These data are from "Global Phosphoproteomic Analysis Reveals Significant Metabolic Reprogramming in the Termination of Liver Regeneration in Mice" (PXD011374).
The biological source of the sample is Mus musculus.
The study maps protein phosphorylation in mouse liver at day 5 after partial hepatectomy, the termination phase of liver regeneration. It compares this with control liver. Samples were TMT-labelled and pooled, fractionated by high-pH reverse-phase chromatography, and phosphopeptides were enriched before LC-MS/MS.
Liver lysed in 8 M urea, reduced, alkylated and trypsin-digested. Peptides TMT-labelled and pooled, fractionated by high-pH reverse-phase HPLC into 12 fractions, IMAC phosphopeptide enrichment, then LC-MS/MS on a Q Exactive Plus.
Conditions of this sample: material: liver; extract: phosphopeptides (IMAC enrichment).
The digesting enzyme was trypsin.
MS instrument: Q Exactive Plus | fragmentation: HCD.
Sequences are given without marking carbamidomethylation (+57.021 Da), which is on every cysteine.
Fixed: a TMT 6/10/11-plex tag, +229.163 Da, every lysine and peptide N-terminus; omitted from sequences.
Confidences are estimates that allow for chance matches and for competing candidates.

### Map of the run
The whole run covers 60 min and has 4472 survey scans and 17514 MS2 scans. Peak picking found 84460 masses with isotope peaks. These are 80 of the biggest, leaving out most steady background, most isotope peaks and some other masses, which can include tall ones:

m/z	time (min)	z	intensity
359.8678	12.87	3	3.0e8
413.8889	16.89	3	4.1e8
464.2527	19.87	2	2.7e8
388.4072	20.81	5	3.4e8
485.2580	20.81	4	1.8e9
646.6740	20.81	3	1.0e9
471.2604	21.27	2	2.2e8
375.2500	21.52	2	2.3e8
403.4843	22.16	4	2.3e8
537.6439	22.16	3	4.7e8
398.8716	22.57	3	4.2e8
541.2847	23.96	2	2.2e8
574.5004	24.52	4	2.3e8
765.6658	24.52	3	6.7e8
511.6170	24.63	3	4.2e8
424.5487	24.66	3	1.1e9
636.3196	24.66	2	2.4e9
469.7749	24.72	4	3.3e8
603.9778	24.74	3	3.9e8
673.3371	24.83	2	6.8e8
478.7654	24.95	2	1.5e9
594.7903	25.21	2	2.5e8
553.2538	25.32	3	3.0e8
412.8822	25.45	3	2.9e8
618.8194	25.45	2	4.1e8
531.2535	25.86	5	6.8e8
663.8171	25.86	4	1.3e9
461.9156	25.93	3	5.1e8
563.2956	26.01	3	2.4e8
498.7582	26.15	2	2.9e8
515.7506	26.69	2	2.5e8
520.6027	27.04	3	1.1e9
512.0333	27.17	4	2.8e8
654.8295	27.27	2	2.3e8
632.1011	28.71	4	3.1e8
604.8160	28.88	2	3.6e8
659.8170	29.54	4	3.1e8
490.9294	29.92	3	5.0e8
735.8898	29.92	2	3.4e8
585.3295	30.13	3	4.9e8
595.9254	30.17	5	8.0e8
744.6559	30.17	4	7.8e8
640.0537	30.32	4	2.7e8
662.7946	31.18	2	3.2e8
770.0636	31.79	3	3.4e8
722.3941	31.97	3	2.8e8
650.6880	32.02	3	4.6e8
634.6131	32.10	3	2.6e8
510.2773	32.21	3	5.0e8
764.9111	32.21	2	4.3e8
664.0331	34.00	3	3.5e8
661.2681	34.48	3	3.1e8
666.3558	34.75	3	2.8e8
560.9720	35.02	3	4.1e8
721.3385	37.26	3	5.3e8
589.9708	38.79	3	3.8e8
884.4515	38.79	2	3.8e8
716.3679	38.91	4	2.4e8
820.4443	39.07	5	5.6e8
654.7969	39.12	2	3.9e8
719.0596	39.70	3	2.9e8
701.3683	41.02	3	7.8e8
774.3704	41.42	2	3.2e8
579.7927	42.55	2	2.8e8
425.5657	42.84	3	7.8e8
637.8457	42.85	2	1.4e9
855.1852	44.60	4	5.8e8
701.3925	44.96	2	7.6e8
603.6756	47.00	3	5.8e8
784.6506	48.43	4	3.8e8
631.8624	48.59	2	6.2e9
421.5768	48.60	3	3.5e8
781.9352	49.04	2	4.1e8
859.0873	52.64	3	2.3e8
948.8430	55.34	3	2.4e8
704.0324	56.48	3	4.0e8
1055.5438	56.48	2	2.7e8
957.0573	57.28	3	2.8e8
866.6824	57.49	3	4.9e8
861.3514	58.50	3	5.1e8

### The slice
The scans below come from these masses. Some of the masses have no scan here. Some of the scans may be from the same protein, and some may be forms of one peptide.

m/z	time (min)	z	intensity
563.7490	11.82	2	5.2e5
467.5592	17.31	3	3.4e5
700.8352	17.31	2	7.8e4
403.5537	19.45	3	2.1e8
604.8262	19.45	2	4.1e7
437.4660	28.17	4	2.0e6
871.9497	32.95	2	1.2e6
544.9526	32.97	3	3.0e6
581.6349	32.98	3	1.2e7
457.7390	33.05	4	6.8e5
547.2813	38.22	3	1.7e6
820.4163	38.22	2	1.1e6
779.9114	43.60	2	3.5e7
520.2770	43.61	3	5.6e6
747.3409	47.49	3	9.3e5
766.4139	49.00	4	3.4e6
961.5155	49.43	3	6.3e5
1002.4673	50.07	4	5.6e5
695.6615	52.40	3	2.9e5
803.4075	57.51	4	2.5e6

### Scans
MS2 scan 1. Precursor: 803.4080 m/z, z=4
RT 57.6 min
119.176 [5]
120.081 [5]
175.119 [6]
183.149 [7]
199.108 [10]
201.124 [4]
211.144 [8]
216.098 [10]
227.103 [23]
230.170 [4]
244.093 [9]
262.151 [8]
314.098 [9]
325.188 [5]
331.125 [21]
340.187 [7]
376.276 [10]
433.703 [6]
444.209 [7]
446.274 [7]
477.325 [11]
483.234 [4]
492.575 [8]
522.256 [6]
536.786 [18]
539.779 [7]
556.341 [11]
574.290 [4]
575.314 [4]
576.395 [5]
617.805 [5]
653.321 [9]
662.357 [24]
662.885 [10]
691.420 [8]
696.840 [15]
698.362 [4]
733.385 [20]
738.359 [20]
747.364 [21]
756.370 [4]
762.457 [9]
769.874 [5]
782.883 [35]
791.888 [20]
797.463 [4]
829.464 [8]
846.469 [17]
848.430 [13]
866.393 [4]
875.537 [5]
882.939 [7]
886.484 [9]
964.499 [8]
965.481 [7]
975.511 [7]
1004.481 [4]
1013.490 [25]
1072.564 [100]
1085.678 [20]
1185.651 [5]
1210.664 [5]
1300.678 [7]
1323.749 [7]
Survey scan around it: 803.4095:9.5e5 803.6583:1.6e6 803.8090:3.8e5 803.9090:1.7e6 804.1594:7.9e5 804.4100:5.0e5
Leading candidate: TRS[Phospho]PDVISSASTALSQDIPEIASEALSR [fairly confident, 90%] or T[Phospho]RSPDVISSASTALSQDIPEIASEALSR [doubtful, 10%]
From: Enhancer of mRNA-decapping protein 4 (Edc4, Q3UJB9)
Peak assignments (best match): 175.119 (y1), 183.149 (int IP-CO), 199.108 (int PE-CO), 201.124 (int IS), 211.144 (int IP), 216.098 (int SQ), 227.103 (int PE), 230.170 (tag ion), 244.093 (int QD), 262.151 (y2), 331.125 (int SQD), 340.187 (int IPE), 433.703 (b5++), 444.209 (int LSQD), 446.274 (y4), 483.234 (b6++), 536.786 (y10++), 539.779 (b7++), 556.341 (b3-H3PO4), 574.290 (b8-H2O++), 575.314 (y5), 617.805 (b9-H2O++), 653.321 (b10-H2O++), 696.840 (b11-H2O++), 733.385 (y7), 747.364 (b12-H2O++), 756.370 (b12++), 782.883 (b13-H2O++), 791.888 (b13++), 846.469 (y8), 848.430 (b14++), 866.393 (b5), 882.939 (b15-H2O++), 964.499 (b17-H3PO4++), 975.511 (y9), 1004.481 (b17-H2O++), 1013.490 (b17++), 1072.564 (y10), 1185.651 (y11), 1300.678 (y12)

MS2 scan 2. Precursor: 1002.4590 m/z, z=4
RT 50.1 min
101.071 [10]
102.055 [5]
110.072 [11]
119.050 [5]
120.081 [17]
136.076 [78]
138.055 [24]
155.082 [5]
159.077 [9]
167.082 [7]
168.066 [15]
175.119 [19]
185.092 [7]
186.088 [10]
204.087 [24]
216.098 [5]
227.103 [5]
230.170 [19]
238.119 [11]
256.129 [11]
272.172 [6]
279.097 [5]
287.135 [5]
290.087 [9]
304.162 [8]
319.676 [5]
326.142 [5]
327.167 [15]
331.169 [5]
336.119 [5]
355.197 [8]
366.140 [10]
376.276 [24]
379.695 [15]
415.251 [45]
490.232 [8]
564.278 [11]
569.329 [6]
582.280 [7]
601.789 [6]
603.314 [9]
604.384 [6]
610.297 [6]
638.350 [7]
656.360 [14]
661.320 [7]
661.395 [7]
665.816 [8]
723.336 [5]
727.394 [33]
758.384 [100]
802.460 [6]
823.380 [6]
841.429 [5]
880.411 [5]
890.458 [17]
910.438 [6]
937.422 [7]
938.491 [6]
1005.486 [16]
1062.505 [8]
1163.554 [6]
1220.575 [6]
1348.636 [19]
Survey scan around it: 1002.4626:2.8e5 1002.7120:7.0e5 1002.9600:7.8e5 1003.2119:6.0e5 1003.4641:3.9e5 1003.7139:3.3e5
Leading candidate: GQPGSAYDGTGQPSAAYLSMSQGAVANANST[Phospho]PPPYER [tentative, 60%] or GQPGSAYDGTGQPSAAYLSMSQGAVANANS[Phospho]TPPPYER [doubtful, 10%] or GQPGSAYDGTGQPS[Phospho]AAYLSMSQGAVANANSTPPPYER [doubtful, 5%] or other [doubtful, 25%]
From: RNA-binding protein 14 (Rbm14, Q8C2Q3), if the peptide is right
Peak assignments (best match): 101.071 (imm Q), 102.055 (imm E), 136.076 (imm Y), 155.082 (int PG), 159.077 (int SA), 167.082 (int PS-H2O), 175.119 (y1), 185.092 (int PS), 186.088 (int GQ), 216.098 (int SQ), 230.170 (tag ion), 238.119 (int PSA-H2O), 256.129 (int PSA), 279.097 (int YD), 287.135 (y2-NH3), 304.162 (y2), 327.167 (int PSAA), 331.169 (y5++), 336.119 (int YDG), 379.695 (y6++), 415.251 (b2), 490.232 (int PSAAY), 564.278 (y4), 569.329 (b4), 603.314 (int PSAAYL), 638.350 (b5-H2O), 656.360 (b5), 727.394 (b6), 758.384 (y6), 841.429 (y7-H3PO4), 890.458 (b7), 1005.486 (b8), 1062.505 (b9), 1163.554 (b10), 1220.575 (b11), 1348.636 (b12)

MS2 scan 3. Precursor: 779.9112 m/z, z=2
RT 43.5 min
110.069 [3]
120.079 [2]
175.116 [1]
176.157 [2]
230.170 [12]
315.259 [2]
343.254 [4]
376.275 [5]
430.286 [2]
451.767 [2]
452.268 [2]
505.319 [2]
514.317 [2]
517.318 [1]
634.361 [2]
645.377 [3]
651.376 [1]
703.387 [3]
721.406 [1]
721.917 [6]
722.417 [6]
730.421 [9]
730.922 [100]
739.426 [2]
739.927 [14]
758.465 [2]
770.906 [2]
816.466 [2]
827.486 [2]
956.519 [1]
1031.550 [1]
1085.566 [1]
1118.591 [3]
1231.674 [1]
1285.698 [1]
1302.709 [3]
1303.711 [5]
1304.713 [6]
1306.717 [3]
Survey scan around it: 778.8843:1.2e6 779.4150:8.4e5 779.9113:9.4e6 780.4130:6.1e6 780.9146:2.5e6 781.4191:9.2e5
Leading candidate: LSSQLS[Phospho]EEK [confident, 99%]
From: Protein LYRIC (Mtdh, Q80WJ7)
Peak assignments: 230.170 (tag ion), 315.259 (a1), 343.254 (b1), 376.275 (y1), 430.286 (b2), 505.319 (y2), 517.318 (b3), 634.361 (y3), 645.377 (b4), 703.387 (y4-H3PO4), 730.922 (precursor-H3PO4++), 758.465 (b5), 770.906 (precursor-H2O++), 816.466 (y5-H3PO4), 827.486 (b6-H3PO4), 956.519 (b7-H3PO4), 1031.550 (y7-H3PO4), 1085.566 (b8-H3PO4), 1118.591 (y8-H3PO4)

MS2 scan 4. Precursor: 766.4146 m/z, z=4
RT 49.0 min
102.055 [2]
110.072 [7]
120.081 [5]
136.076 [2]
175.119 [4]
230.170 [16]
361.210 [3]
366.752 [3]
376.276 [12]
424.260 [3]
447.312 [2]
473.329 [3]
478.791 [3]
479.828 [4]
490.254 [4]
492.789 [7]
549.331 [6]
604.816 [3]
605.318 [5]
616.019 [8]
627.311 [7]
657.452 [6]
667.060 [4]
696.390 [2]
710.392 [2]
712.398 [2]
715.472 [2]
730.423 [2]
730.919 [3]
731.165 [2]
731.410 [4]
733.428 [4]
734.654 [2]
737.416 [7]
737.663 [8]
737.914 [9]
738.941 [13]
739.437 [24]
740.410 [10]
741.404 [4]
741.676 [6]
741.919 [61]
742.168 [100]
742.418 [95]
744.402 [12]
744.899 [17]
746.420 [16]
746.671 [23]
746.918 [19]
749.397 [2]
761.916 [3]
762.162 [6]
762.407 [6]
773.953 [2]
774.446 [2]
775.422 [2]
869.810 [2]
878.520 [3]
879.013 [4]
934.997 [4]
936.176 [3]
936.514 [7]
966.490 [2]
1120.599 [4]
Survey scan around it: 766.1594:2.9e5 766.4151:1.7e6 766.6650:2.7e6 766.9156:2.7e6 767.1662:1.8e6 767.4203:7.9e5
Leading candidate: no peptide assigned

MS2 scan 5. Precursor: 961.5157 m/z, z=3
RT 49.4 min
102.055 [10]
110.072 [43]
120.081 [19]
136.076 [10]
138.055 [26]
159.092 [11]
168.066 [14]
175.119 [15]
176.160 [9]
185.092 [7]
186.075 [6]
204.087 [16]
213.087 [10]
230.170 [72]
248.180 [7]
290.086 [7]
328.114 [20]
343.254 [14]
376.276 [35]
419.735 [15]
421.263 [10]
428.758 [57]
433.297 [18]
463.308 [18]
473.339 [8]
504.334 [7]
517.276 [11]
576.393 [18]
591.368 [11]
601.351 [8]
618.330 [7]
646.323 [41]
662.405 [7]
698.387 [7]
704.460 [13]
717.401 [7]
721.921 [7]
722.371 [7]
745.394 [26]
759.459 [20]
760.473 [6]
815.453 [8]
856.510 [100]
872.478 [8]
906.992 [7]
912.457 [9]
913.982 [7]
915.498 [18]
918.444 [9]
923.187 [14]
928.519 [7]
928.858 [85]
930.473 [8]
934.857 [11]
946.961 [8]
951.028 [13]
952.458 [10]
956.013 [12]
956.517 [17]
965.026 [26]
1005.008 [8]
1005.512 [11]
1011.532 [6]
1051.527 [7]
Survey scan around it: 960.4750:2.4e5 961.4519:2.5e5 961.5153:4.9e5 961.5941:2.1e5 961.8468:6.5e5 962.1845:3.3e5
Leading candidate: LSS[Phospho]QLSEEKWNSVPPASAGK [tentative, 45%] or LSSQLS[Phospho]EEKWNSVPPASAGK [doubtful, 30%] or LS[Phospho]SQLSEEKWNSVPPASAGK [doubtful, 20%]
From: Protein LYRIC (Mtdh, Q80WJ7)
Peak assignments (best match): 102.055 (imm E), 159.092 (imm W), 230.170 (tag ion), 343.254 (b1), 376.276 (y1), 428.758 (y7++), 433.297 (y2), 504.334 (y3), 591.368 (y4), 662.405 (y5), 721.921 (b9-H3PO4++), 759.459 (y6), 856.510 (y7), 912.457 (b11-NH3++), 915.498 (b12-H3PO4++), 928.858 (precursor-H3PO4+++), 956.517 (b7-H3PO4), 965.026 (b13-H3PO4++), 1005.008 (b13-H2O++), 1005.512 (b13-NH3++)

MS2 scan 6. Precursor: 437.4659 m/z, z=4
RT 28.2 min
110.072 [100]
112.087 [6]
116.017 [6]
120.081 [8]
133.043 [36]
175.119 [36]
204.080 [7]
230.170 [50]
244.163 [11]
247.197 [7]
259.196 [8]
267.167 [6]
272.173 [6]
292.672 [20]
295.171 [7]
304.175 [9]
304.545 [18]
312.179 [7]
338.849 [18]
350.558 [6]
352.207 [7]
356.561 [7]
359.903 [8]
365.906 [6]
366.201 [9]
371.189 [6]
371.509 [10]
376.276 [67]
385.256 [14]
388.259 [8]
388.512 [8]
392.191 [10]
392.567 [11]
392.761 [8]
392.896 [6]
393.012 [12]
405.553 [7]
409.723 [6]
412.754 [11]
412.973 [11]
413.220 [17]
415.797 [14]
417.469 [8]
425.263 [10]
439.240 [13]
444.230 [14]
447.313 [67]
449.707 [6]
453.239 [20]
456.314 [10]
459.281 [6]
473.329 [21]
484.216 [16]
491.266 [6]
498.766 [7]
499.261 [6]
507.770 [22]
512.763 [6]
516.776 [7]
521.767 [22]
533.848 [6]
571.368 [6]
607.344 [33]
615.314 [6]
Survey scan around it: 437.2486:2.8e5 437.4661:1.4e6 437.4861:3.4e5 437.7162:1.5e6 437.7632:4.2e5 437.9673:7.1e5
Leading candidate: RES[Phospho]FSSHCAK [fairly confident, 95%]
From: SH3 domain-containing protein 19 (Sh3d19, Q91X43)
Peak assignments: 110.072 (imm H), 112.087 (imm R-NH3), 120.081 (imm F), 133.043 (imm C(cam)), 230.170 (tag ion), 292.672 (b3-H3PO4++), 304.175 (y3++), 366.201 (b4-H3PO4++), 376.276 (y1), 409.723 (b5-H3PO4++), 412.973 (precursor-H3PO4++++), 413.220 (precursor-H3PO4++++ isotope), 447.313 (y2), 449.707 (b5-H2O++), 453.239 (b6-H3PO4++), 521.767 (b7-H3PO4++), 607.344 (y3)

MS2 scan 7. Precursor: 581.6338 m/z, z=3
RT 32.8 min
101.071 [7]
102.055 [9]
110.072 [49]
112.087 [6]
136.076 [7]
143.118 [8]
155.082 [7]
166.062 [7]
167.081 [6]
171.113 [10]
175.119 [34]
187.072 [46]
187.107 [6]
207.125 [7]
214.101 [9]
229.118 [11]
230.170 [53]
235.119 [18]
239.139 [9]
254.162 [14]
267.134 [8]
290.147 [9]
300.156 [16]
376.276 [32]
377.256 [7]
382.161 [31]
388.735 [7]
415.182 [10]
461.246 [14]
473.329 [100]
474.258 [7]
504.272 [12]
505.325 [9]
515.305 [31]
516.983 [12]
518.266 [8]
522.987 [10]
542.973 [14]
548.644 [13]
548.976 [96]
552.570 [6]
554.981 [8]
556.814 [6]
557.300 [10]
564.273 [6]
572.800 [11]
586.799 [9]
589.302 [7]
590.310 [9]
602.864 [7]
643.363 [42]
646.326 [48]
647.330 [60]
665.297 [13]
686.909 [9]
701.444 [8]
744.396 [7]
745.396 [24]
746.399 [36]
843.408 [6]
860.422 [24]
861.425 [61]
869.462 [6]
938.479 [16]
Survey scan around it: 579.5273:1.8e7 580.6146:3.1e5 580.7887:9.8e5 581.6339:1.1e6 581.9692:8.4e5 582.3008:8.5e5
Leading candidate: GLDQPES[Phospho]PHPK [confident, 99%]
From: General transcription factor 3C polypeptide 2 (Gtf3c2, Q8BL74)
Peak assignments: 101.071 (imm Q), 102.055 (imm E), 110.072 (imm H), 230.170 (tag ion), 376.276 (y1), 388.735 (y5-H3PO4++), 473.329 (y2), 515.305 (b3), 548.976 (precursor-H3PO4+++), 586.799 (b9-H3PO4++), 643.363 (b4), 869.462 (b6), 938.479 (b7-H3PO4)

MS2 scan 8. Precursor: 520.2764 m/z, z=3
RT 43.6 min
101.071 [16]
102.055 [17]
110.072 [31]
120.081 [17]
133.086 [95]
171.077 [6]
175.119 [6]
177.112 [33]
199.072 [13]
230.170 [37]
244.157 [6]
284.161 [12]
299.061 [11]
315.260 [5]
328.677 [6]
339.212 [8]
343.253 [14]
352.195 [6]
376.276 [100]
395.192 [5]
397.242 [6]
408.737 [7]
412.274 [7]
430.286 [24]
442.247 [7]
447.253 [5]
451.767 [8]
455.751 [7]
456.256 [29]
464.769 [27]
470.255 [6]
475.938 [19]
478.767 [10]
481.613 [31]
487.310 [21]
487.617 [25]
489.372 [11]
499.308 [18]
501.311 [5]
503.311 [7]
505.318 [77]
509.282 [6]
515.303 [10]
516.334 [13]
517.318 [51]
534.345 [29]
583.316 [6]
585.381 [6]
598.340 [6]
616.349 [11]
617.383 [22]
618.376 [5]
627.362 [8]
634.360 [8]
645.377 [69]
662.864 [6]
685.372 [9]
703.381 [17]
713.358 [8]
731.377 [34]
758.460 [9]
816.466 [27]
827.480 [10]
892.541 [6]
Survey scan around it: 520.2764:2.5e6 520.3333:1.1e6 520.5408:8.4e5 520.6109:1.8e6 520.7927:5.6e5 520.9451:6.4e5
Same neutral mass as scan 3, at another charge and at about the same time. The peaks in common include that scan's b1, b2, b3, b4, b5, y1, y2 and y3.
Leading candidate: LSSQLS[Phospho]EEK [confident, 99%]
From: Protein LYRIC (Mtdh, Q80WJ7)
Peak assignments: 101.071 (imm Q), 102.055 (imm E), 230.170 (tag ion), 244.157 (y2-H2O++), 315.260 (a1), 343.253 (b1), 352.195 (y4-H3PO4++), 376.276 (y1), 408.737 (y5-H3PO4++), 412.274 (b2-H2O), 430.286 (b2), 487.310 (y2-H2O), 487.617 (precursor-H3PO4+++), 499.308 (b3-H2O), 505.318 (y2), 517.318 (b3), 616.349 (y3-H2O), 617.383 (a4), 627.362 (b4-H2O), 634.360 (y3), 645.377 (b4), 703.381 (y4-H3PO4), 758.460 (b5), 816.466 (y5-H3PO4), 827.480 (b6-H3PO4)

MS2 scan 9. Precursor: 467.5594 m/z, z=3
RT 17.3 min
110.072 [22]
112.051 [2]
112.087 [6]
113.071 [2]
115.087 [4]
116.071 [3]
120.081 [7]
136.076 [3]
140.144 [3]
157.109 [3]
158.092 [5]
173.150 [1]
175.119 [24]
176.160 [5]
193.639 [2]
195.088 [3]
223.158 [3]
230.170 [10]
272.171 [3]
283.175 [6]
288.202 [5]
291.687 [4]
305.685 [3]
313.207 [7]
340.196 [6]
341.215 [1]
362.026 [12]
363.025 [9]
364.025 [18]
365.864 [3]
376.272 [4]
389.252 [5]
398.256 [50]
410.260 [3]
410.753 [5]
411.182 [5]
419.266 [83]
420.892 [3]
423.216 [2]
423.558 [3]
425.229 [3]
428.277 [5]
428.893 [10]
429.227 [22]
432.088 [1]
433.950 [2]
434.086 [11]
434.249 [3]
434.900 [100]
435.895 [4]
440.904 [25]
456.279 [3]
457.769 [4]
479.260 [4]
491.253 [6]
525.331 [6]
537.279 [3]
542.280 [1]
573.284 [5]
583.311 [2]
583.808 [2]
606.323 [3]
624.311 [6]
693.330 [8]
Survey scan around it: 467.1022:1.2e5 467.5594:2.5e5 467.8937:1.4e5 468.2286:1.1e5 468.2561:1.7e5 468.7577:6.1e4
Leading candidate: RSHS[Phospho]SSQFR [confident, 98%]
From: Serine/threonine-protein phosphatase 2A 56 kDa regulatory subunit beta isoform (Ppp2r5b, Q6PD28)
Peak assignments: 110.072 (imm H), 112.087 (imm R-NH3), 120.081 (imm F), 157.109 (y1-H2O), 158.092 (y1-NH3), 175.119 (y1), 193.639 (b1++), 230.170 (tag ion), 305.685 (b3++), 340.196 (b4-H3PO4++), 434.900 (precursor-H3PO4+++), 456.279 (b2-NH3), 491.253 (b7-H3PO4++), 537.279 (y4), 624.311 (y5), 693.330 (y6-H3PO4)

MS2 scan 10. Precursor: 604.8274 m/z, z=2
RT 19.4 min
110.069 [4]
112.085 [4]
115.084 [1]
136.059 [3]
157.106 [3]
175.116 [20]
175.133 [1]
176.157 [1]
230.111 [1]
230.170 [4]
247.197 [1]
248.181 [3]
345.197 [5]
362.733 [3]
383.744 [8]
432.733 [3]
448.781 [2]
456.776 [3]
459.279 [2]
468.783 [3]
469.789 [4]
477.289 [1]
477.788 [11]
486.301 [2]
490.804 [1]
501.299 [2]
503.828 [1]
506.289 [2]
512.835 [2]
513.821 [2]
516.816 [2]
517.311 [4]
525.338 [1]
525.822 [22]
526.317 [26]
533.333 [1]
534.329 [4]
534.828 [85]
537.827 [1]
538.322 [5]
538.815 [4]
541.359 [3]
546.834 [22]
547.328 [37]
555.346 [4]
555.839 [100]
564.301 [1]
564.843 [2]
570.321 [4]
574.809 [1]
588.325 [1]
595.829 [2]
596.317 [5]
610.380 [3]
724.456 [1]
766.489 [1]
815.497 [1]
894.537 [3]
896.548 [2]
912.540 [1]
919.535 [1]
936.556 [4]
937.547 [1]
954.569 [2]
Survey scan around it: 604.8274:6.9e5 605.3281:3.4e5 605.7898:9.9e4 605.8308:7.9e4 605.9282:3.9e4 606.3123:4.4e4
Leading candidate: DRS[Phospho]PLRR [fairly confident, 95%]
From: RNA-binding protein 14 (Rbm14, Q8C2Q3) (or a close relative)
Peak assignments: 230.170 (tag ion), 345.197 (b1), 383.744 (y6-H3PO4++), 432.733 (y6++), 468.783 (b6-H3PO4++), 501.299 (b2), 541.359 (y4), 555.839 (precursor-H3PO4++), 570.321 (b3-H3PO4), 595.829 (precursor-H2O++), 596.317 (precursor-NH3++), 610.380 (y5-H3PO4), 766.489 (y6-H3PO4), 936.556 (b6-H3PO4)

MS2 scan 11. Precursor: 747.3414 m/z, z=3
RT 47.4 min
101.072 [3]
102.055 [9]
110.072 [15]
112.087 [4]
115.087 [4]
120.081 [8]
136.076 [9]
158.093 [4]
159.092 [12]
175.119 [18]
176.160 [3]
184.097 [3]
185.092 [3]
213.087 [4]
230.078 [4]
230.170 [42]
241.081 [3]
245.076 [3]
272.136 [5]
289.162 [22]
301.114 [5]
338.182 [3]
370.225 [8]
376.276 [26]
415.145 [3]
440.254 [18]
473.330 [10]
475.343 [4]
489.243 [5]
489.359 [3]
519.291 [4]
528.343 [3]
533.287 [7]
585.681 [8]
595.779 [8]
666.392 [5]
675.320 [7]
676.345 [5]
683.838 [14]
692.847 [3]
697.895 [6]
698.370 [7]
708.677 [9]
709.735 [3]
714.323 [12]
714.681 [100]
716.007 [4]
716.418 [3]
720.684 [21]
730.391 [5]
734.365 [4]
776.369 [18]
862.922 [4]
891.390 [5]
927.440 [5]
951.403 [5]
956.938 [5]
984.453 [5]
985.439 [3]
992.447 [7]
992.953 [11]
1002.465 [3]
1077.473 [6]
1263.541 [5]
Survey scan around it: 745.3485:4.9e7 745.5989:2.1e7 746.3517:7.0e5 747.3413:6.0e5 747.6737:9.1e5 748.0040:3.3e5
Leading candidate: PAANRAS[Phospho]GEWDTWAENR [confident, 99%]
From: SH3 domain-containing protein 19 (Sh3d19, Q91X43)
Peak assignments: 102.055 (imm E), 112.087 (imm R-NH3), 158.093 (y1-NH3), 159.092 (imm W), 175.119 (y1), 230.170 (tag ion), 272.136 (y2-NH3), 289.162 (y2), 370.225 (b5++), 440.254 (b7-H3PO4++), 489.243 (y4), 533.287 (b9-H3PO4++), 675.320 (y5), 683.838 (b11-H3PO4++), 714.681 (precursor-H3PO4+++), 734.365 (b12-H3PO4++), 776.369 (y6), 862.922 (b14-H3PO4++), 891.390 (y7), 927.440 (b15-H3PO4++), 1077.473 (y8), 1263.541 (y10)

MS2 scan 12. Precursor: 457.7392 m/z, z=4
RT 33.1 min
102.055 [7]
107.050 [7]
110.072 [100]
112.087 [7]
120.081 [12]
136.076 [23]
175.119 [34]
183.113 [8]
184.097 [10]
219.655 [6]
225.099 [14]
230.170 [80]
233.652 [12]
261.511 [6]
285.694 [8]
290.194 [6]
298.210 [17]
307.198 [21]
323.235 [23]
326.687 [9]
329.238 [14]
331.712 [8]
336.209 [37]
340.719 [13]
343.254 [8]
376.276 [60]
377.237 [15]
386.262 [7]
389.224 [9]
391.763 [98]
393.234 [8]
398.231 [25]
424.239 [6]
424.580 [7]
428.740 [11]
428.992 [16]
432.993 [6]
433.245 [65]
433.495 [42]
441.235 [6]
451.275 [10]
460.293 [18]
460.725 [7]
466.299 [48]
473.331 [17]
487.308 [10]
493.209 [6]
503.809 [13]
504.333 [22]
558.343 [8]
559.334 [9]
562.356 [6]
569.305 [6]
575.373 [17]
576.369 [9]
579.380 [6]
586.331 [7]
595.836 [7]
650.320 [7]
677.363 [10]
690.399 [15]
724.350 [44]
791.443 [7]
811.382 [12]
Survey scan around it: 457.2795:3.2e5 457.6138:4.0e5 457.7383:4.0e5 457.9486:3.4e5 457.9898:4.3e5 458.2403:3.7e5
Leading candidate: FYS[Phospho]DSHHLKR [confident, 98%]
From: PHD finger protein 3 (Phf3, B2RQG2)
Peak assignments: 110.072 (imm H), 112.087 (imm R-NH3), 120.081 (imm F), 136.076 (imm Y), 175.119 (y1), 225.099 (int SH), 230.170 (tag ion), 261.511 (y4+++), 307.198 (y5+++), 323.235 (y3++), 336.209 (y6+++), 377.237 (b1), 391.763 (y4++), 433.245 (precursor-H3PO4++++), 433.495 (precursor-H3PO4++++ isotope), 460.293 (y5++), 503.809 (y6++), 595.836 (y8-H3PO4++), 677.363 (y9-H3PO4++), 724.350 (b4-H3PO4), 811.382 (b5-H3PO4)

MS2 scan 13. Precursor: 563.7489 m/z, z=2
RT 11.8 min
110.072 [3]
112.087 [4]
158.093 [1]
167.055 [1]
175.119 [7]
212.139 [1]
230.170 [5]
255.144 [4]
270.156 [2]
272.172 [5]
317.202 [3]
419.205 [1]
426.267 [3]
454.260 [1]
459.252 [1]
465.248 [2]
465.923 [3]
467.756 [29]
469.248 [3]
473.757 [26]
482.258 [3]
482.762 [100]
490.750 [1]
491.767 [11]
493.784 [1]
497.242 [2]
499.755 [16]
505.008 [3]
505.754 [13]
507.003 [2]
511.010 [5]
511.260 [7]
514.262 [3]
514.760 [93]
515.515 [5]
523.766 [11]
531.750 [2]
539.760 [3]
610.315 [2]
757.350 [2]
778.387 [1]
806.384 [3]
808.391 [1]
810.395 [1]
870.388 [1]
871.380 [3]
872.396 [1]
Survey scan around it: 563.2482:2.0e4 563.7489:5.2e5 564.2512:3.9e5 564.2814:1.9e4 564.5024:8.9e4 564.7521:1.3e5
Leading candidate: SHS[Phospho]SM[Oxidation]PR [tentative, 55%] or SHSS[Phospho]M[Oxidation]PR [tentative, 45%]
From: Death-associated protein kinase 3 (Dapk3, O54784)
Peak assignments (best match): 110.072 (imm H), 112.087 (imm R-NH3), 158.093 (y1-NH3), 175.119 (y1), 230.170 (tag ion), 255.144 (y2-NH3), 272.172 (y2), 317.202 (b1), 419.205 (y3), 426.267 (a2), 454.260 (b2), 514.760 (precursor-H3PO4++), 531.750 (precursor-CH4SO++), 610.315 (b4-H3PO4), 757.350 (b5-H3PO4)

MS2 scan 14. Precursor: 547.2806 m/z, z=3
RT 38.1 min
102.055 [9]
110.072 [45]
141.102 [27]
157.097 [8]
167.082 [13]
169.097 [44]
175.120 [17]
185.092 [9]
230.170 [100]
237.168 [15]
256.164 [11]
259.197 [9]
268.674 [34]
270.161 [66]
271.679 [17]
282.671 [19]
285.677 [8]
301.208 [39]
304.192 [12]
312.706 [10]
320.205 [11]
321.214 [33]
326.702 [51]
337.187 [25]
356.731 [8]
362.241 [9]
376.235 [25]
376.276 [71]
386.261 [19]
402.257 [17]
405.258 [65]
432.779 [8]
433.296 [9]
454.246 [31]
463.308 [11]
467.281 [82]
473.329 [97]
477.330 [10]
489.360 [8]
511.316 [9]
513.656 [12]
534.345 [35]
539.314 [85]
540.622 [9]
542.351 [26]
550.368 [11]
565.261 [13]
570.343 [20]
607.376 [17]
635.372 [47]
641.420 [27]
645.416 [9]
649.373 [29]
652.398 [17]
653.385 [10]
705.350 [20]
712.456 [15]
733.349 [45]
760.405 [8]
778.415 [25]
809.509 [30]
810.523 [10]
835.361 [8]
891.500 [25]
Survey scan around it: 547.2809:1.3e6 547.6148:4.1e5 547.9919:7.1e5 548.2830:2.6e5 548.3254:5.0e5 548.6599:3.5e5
Leading candidate: APS[Phospho]PAPAVS[Phospho]PK [confident, 99%]
From: Splicing factor, arginine/serine-rich 19 (Scaf1, Q5U4C3)
Peak assignments: 230.170 (tag ion), 237.168 (y2++), 271.679 (y3-H3PO4++), 301.208 (b1), 321.214 (y4-H3PO4++), 337.187 (int PAPA), 356.731 (y5-H3PO4++), 376.276 (y1), 405.258 (y6-H3PO4++), 454.246 (y6++), 467.281 (b3-H3PO4), 473.329 (y2), 542.351 (y3-H3PO4), 565.261 (b3), 635.372 (b5-H3PO4), 641.420 (y4-H3PO4), 705.350 (a5), 712.456 (y5-H3PO4), 733.349 (b5), 809.509 (y6-H3PO4)
Another precursor seems to contribute: TAHIVLEDGTK (3+), giving 402.257 (b2), 534.345 (y3), 539.314 (b3), 649.373 (y4), 652.398 (b4), 778.415 (y5), 891.500 (y6)

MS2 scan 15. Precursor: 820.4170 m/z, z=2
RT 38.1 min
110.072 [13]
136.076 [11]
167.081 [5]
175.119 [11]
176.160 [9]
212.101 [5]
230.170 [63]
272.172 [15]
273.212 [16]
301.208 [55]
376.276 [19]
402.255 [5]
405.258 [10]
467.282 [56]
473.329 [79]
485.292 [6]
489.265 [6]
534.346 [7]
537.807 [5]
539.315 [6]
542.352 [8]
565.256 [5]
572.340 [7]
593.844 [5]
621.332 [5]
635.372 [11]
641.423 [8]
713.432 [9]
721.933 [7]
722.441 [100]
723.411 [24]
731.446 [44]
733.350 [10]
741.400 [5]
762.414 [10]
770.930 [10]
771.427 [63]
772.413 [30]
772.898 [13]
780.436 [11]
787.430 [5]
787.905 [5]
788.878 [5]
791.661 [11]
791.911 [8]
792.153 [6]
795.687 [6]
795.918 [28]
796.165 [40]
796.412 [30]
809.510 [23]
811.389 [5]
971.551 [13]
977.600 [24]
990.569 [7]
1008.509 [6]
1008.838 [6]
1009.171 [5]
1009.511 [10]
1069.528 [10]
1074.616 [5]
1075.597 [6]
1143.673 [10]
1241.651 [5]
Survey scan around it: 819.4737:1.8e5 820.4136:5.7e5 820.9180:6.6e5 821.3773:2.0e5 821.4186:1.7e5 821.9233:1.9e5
The same neutral mass as scan 14, in a different charge state and at about the same time. Shared peaks include scan 14's b1, b3, b5, y1 and y2.
Leading candidate: APS[Phospho]PAPAVS[Phospho]PK [confident, 99%]
From: Splicing factor, arginine/serine-rich 19 (Scaf1, Q5U4C3)
Peak assignments: 230.170 (tag ion), 273.212 (a1), 301.208 (b1), 376.276 (y1), 405.258 (y6-H3PO4++), 467.282 (b3-H3PO4), 473.329 (y2), 542.352 (y3-H3PO4), 565.256 (b3), 621.332 (y10-H3PO4++), 635.372 (b5-H3PO4), 641.423 (y4-H3PO4), 733.350 (b5), 771.427 (precursor-H3PO4++), 809.510 (y6-H3PO4), 977.600 (y8-H3PO4), 1069.528 (b9-H3PO4), 1241.651 (y10-H3PO4)

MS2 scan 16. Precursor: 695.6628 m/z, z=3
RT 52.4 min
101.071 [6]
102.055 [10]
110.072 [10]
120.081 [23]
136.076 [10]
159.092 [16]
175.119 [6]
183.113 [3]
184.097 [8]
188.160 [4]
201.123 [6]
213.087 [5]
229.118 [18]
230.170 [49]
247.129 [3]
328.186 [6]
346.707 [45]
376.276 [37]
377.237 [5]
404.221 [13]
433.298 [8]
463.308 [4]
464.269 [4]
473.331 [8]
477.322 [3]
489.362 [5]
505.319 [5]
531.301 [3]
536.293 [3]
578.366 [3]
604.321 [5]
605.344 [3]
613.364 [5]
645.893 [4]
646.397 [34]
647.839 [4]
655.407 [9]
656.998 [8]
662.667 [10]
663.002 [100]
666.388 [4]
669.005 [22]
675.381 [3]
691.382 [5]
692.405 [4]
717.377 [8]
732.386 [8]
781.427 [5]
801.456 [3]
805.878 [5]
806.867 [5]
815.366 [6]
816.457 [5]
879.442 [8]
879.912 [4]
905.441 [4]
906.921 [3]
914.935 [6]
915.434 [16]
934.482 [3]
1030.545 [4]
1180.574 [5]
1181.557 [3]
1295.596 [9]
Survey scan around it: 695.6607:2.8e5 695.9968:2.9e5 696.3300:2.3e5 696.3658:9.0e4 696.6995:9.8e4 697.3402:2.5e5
Leading candidate: FSAS[Phospho]QFWDDCRK [fairly confident, 95%]
From: Long-chain fatty acid transport protein 2 (Slc27a2, O35488)
Peak assignments: 101.071 (imm Q), 120.081 (imm F), 159.092 (imm W), 230.170 (tag ion), 346.707 (y3++), 376.276 (y1), 377.237 (b1), 404.221 (y4++), 464.269 (b2), 604.321 (b4-H3PO4), 663.002 (precursor-H3PO4+++), 675.381 (y3-NH3), 692.405 (y3), 732.386 (b5-H3PO4), 805.878 (y11-H3PO4++), 879.442 (b6-H3PO4), 905.441 (y5-NH3), 1180.574 (b8-H3PO4), 1295.596 (b9-H3PO4)

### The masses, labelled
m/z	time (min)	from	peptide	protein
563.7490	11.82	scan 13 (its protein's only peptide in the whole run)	SHS[Phospho]SM[Oxidation]PR (site uncertain)	Dapk3 (rests on one peptide)
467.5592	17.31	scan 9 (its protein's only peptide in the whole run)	RSHS[Phospho]SSQFR	Ppp2r5b (rests on one peptide)
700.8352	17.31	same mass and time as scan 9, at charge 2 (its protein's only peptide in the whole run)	RSHS[Phospho]SSQFR	Ppp2r5b (rests on one peptide)
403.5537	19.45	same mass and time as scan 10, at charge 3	DRS[Phospho]PLRR	Rbm14 (or a close relative)
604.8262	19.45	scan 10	DRS[Phospho]PLRR	Rbm14 (or a close relative)
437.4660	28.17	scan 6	RES[Phospho]FSSHCAK	Sh3d19
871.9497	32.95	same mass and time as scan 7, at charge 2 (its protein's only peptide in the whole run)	GLDQPES[Phospho]PHPK	Gtf3c2 (rests on one peptide)
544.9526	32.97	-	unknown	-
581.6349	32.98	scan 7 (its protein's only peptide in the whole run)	GLDQPES[Phospho]PHPK	Gtf3c2 (rests on one peptide)
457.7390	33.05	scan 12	FYS[Phospho]DSHHLKR	Phf3
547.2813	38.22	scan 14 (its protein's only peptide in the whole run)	APS[Phospho]PAPAVS[Phospho]PK	Scaf1 (rests on one peptide)
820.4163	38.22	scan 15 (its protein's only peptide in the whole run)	APS[Phospho]PAPAVS[Phospho]PK	Scaf1 (rests on one peptide)
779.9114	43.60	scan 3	LSSQLS[Phospho]EEK	Mtdh
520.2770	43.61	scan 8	LSSQLS[Phospho]EEK	Mtdh
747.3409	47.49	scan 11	PAANRAS[Phospho]GEWDTWAENR	Sh3d19
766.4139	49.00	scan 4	unknown	-
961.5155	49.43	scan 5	LSS[Phospho]QLSEEKWNSVPPASAGK (site uncertain)	Mtdh
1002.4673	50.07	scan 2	GQPGSAYDGTGQPSAAYLSMSQGAVANANST[Phospho]PPPYER (uncertain)	Rbm14, if the peptide is right
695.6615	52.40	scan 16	FSAS[Phospho]QFWDDCRK	Slc27a2
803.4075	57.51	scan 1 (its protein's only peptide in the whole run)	TRS[Phospho]PDVISSASTALSQDIPEIASEALSR (site uncertain)	Edc4 (rests on one peptide)

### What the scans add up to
- Scans 3, 5 and 8: 2 peptides of Protein LYRIC (Mtdh, Q80WJ7). These scans cover residues 292-311 of its 579 residues.
- Scans 6 and 11: 2 peptides of SH3 domain-containing protein 19 (Sh3d19, Q91X43). These scans cover residues 59-75 and 562-571 of its 789 residues.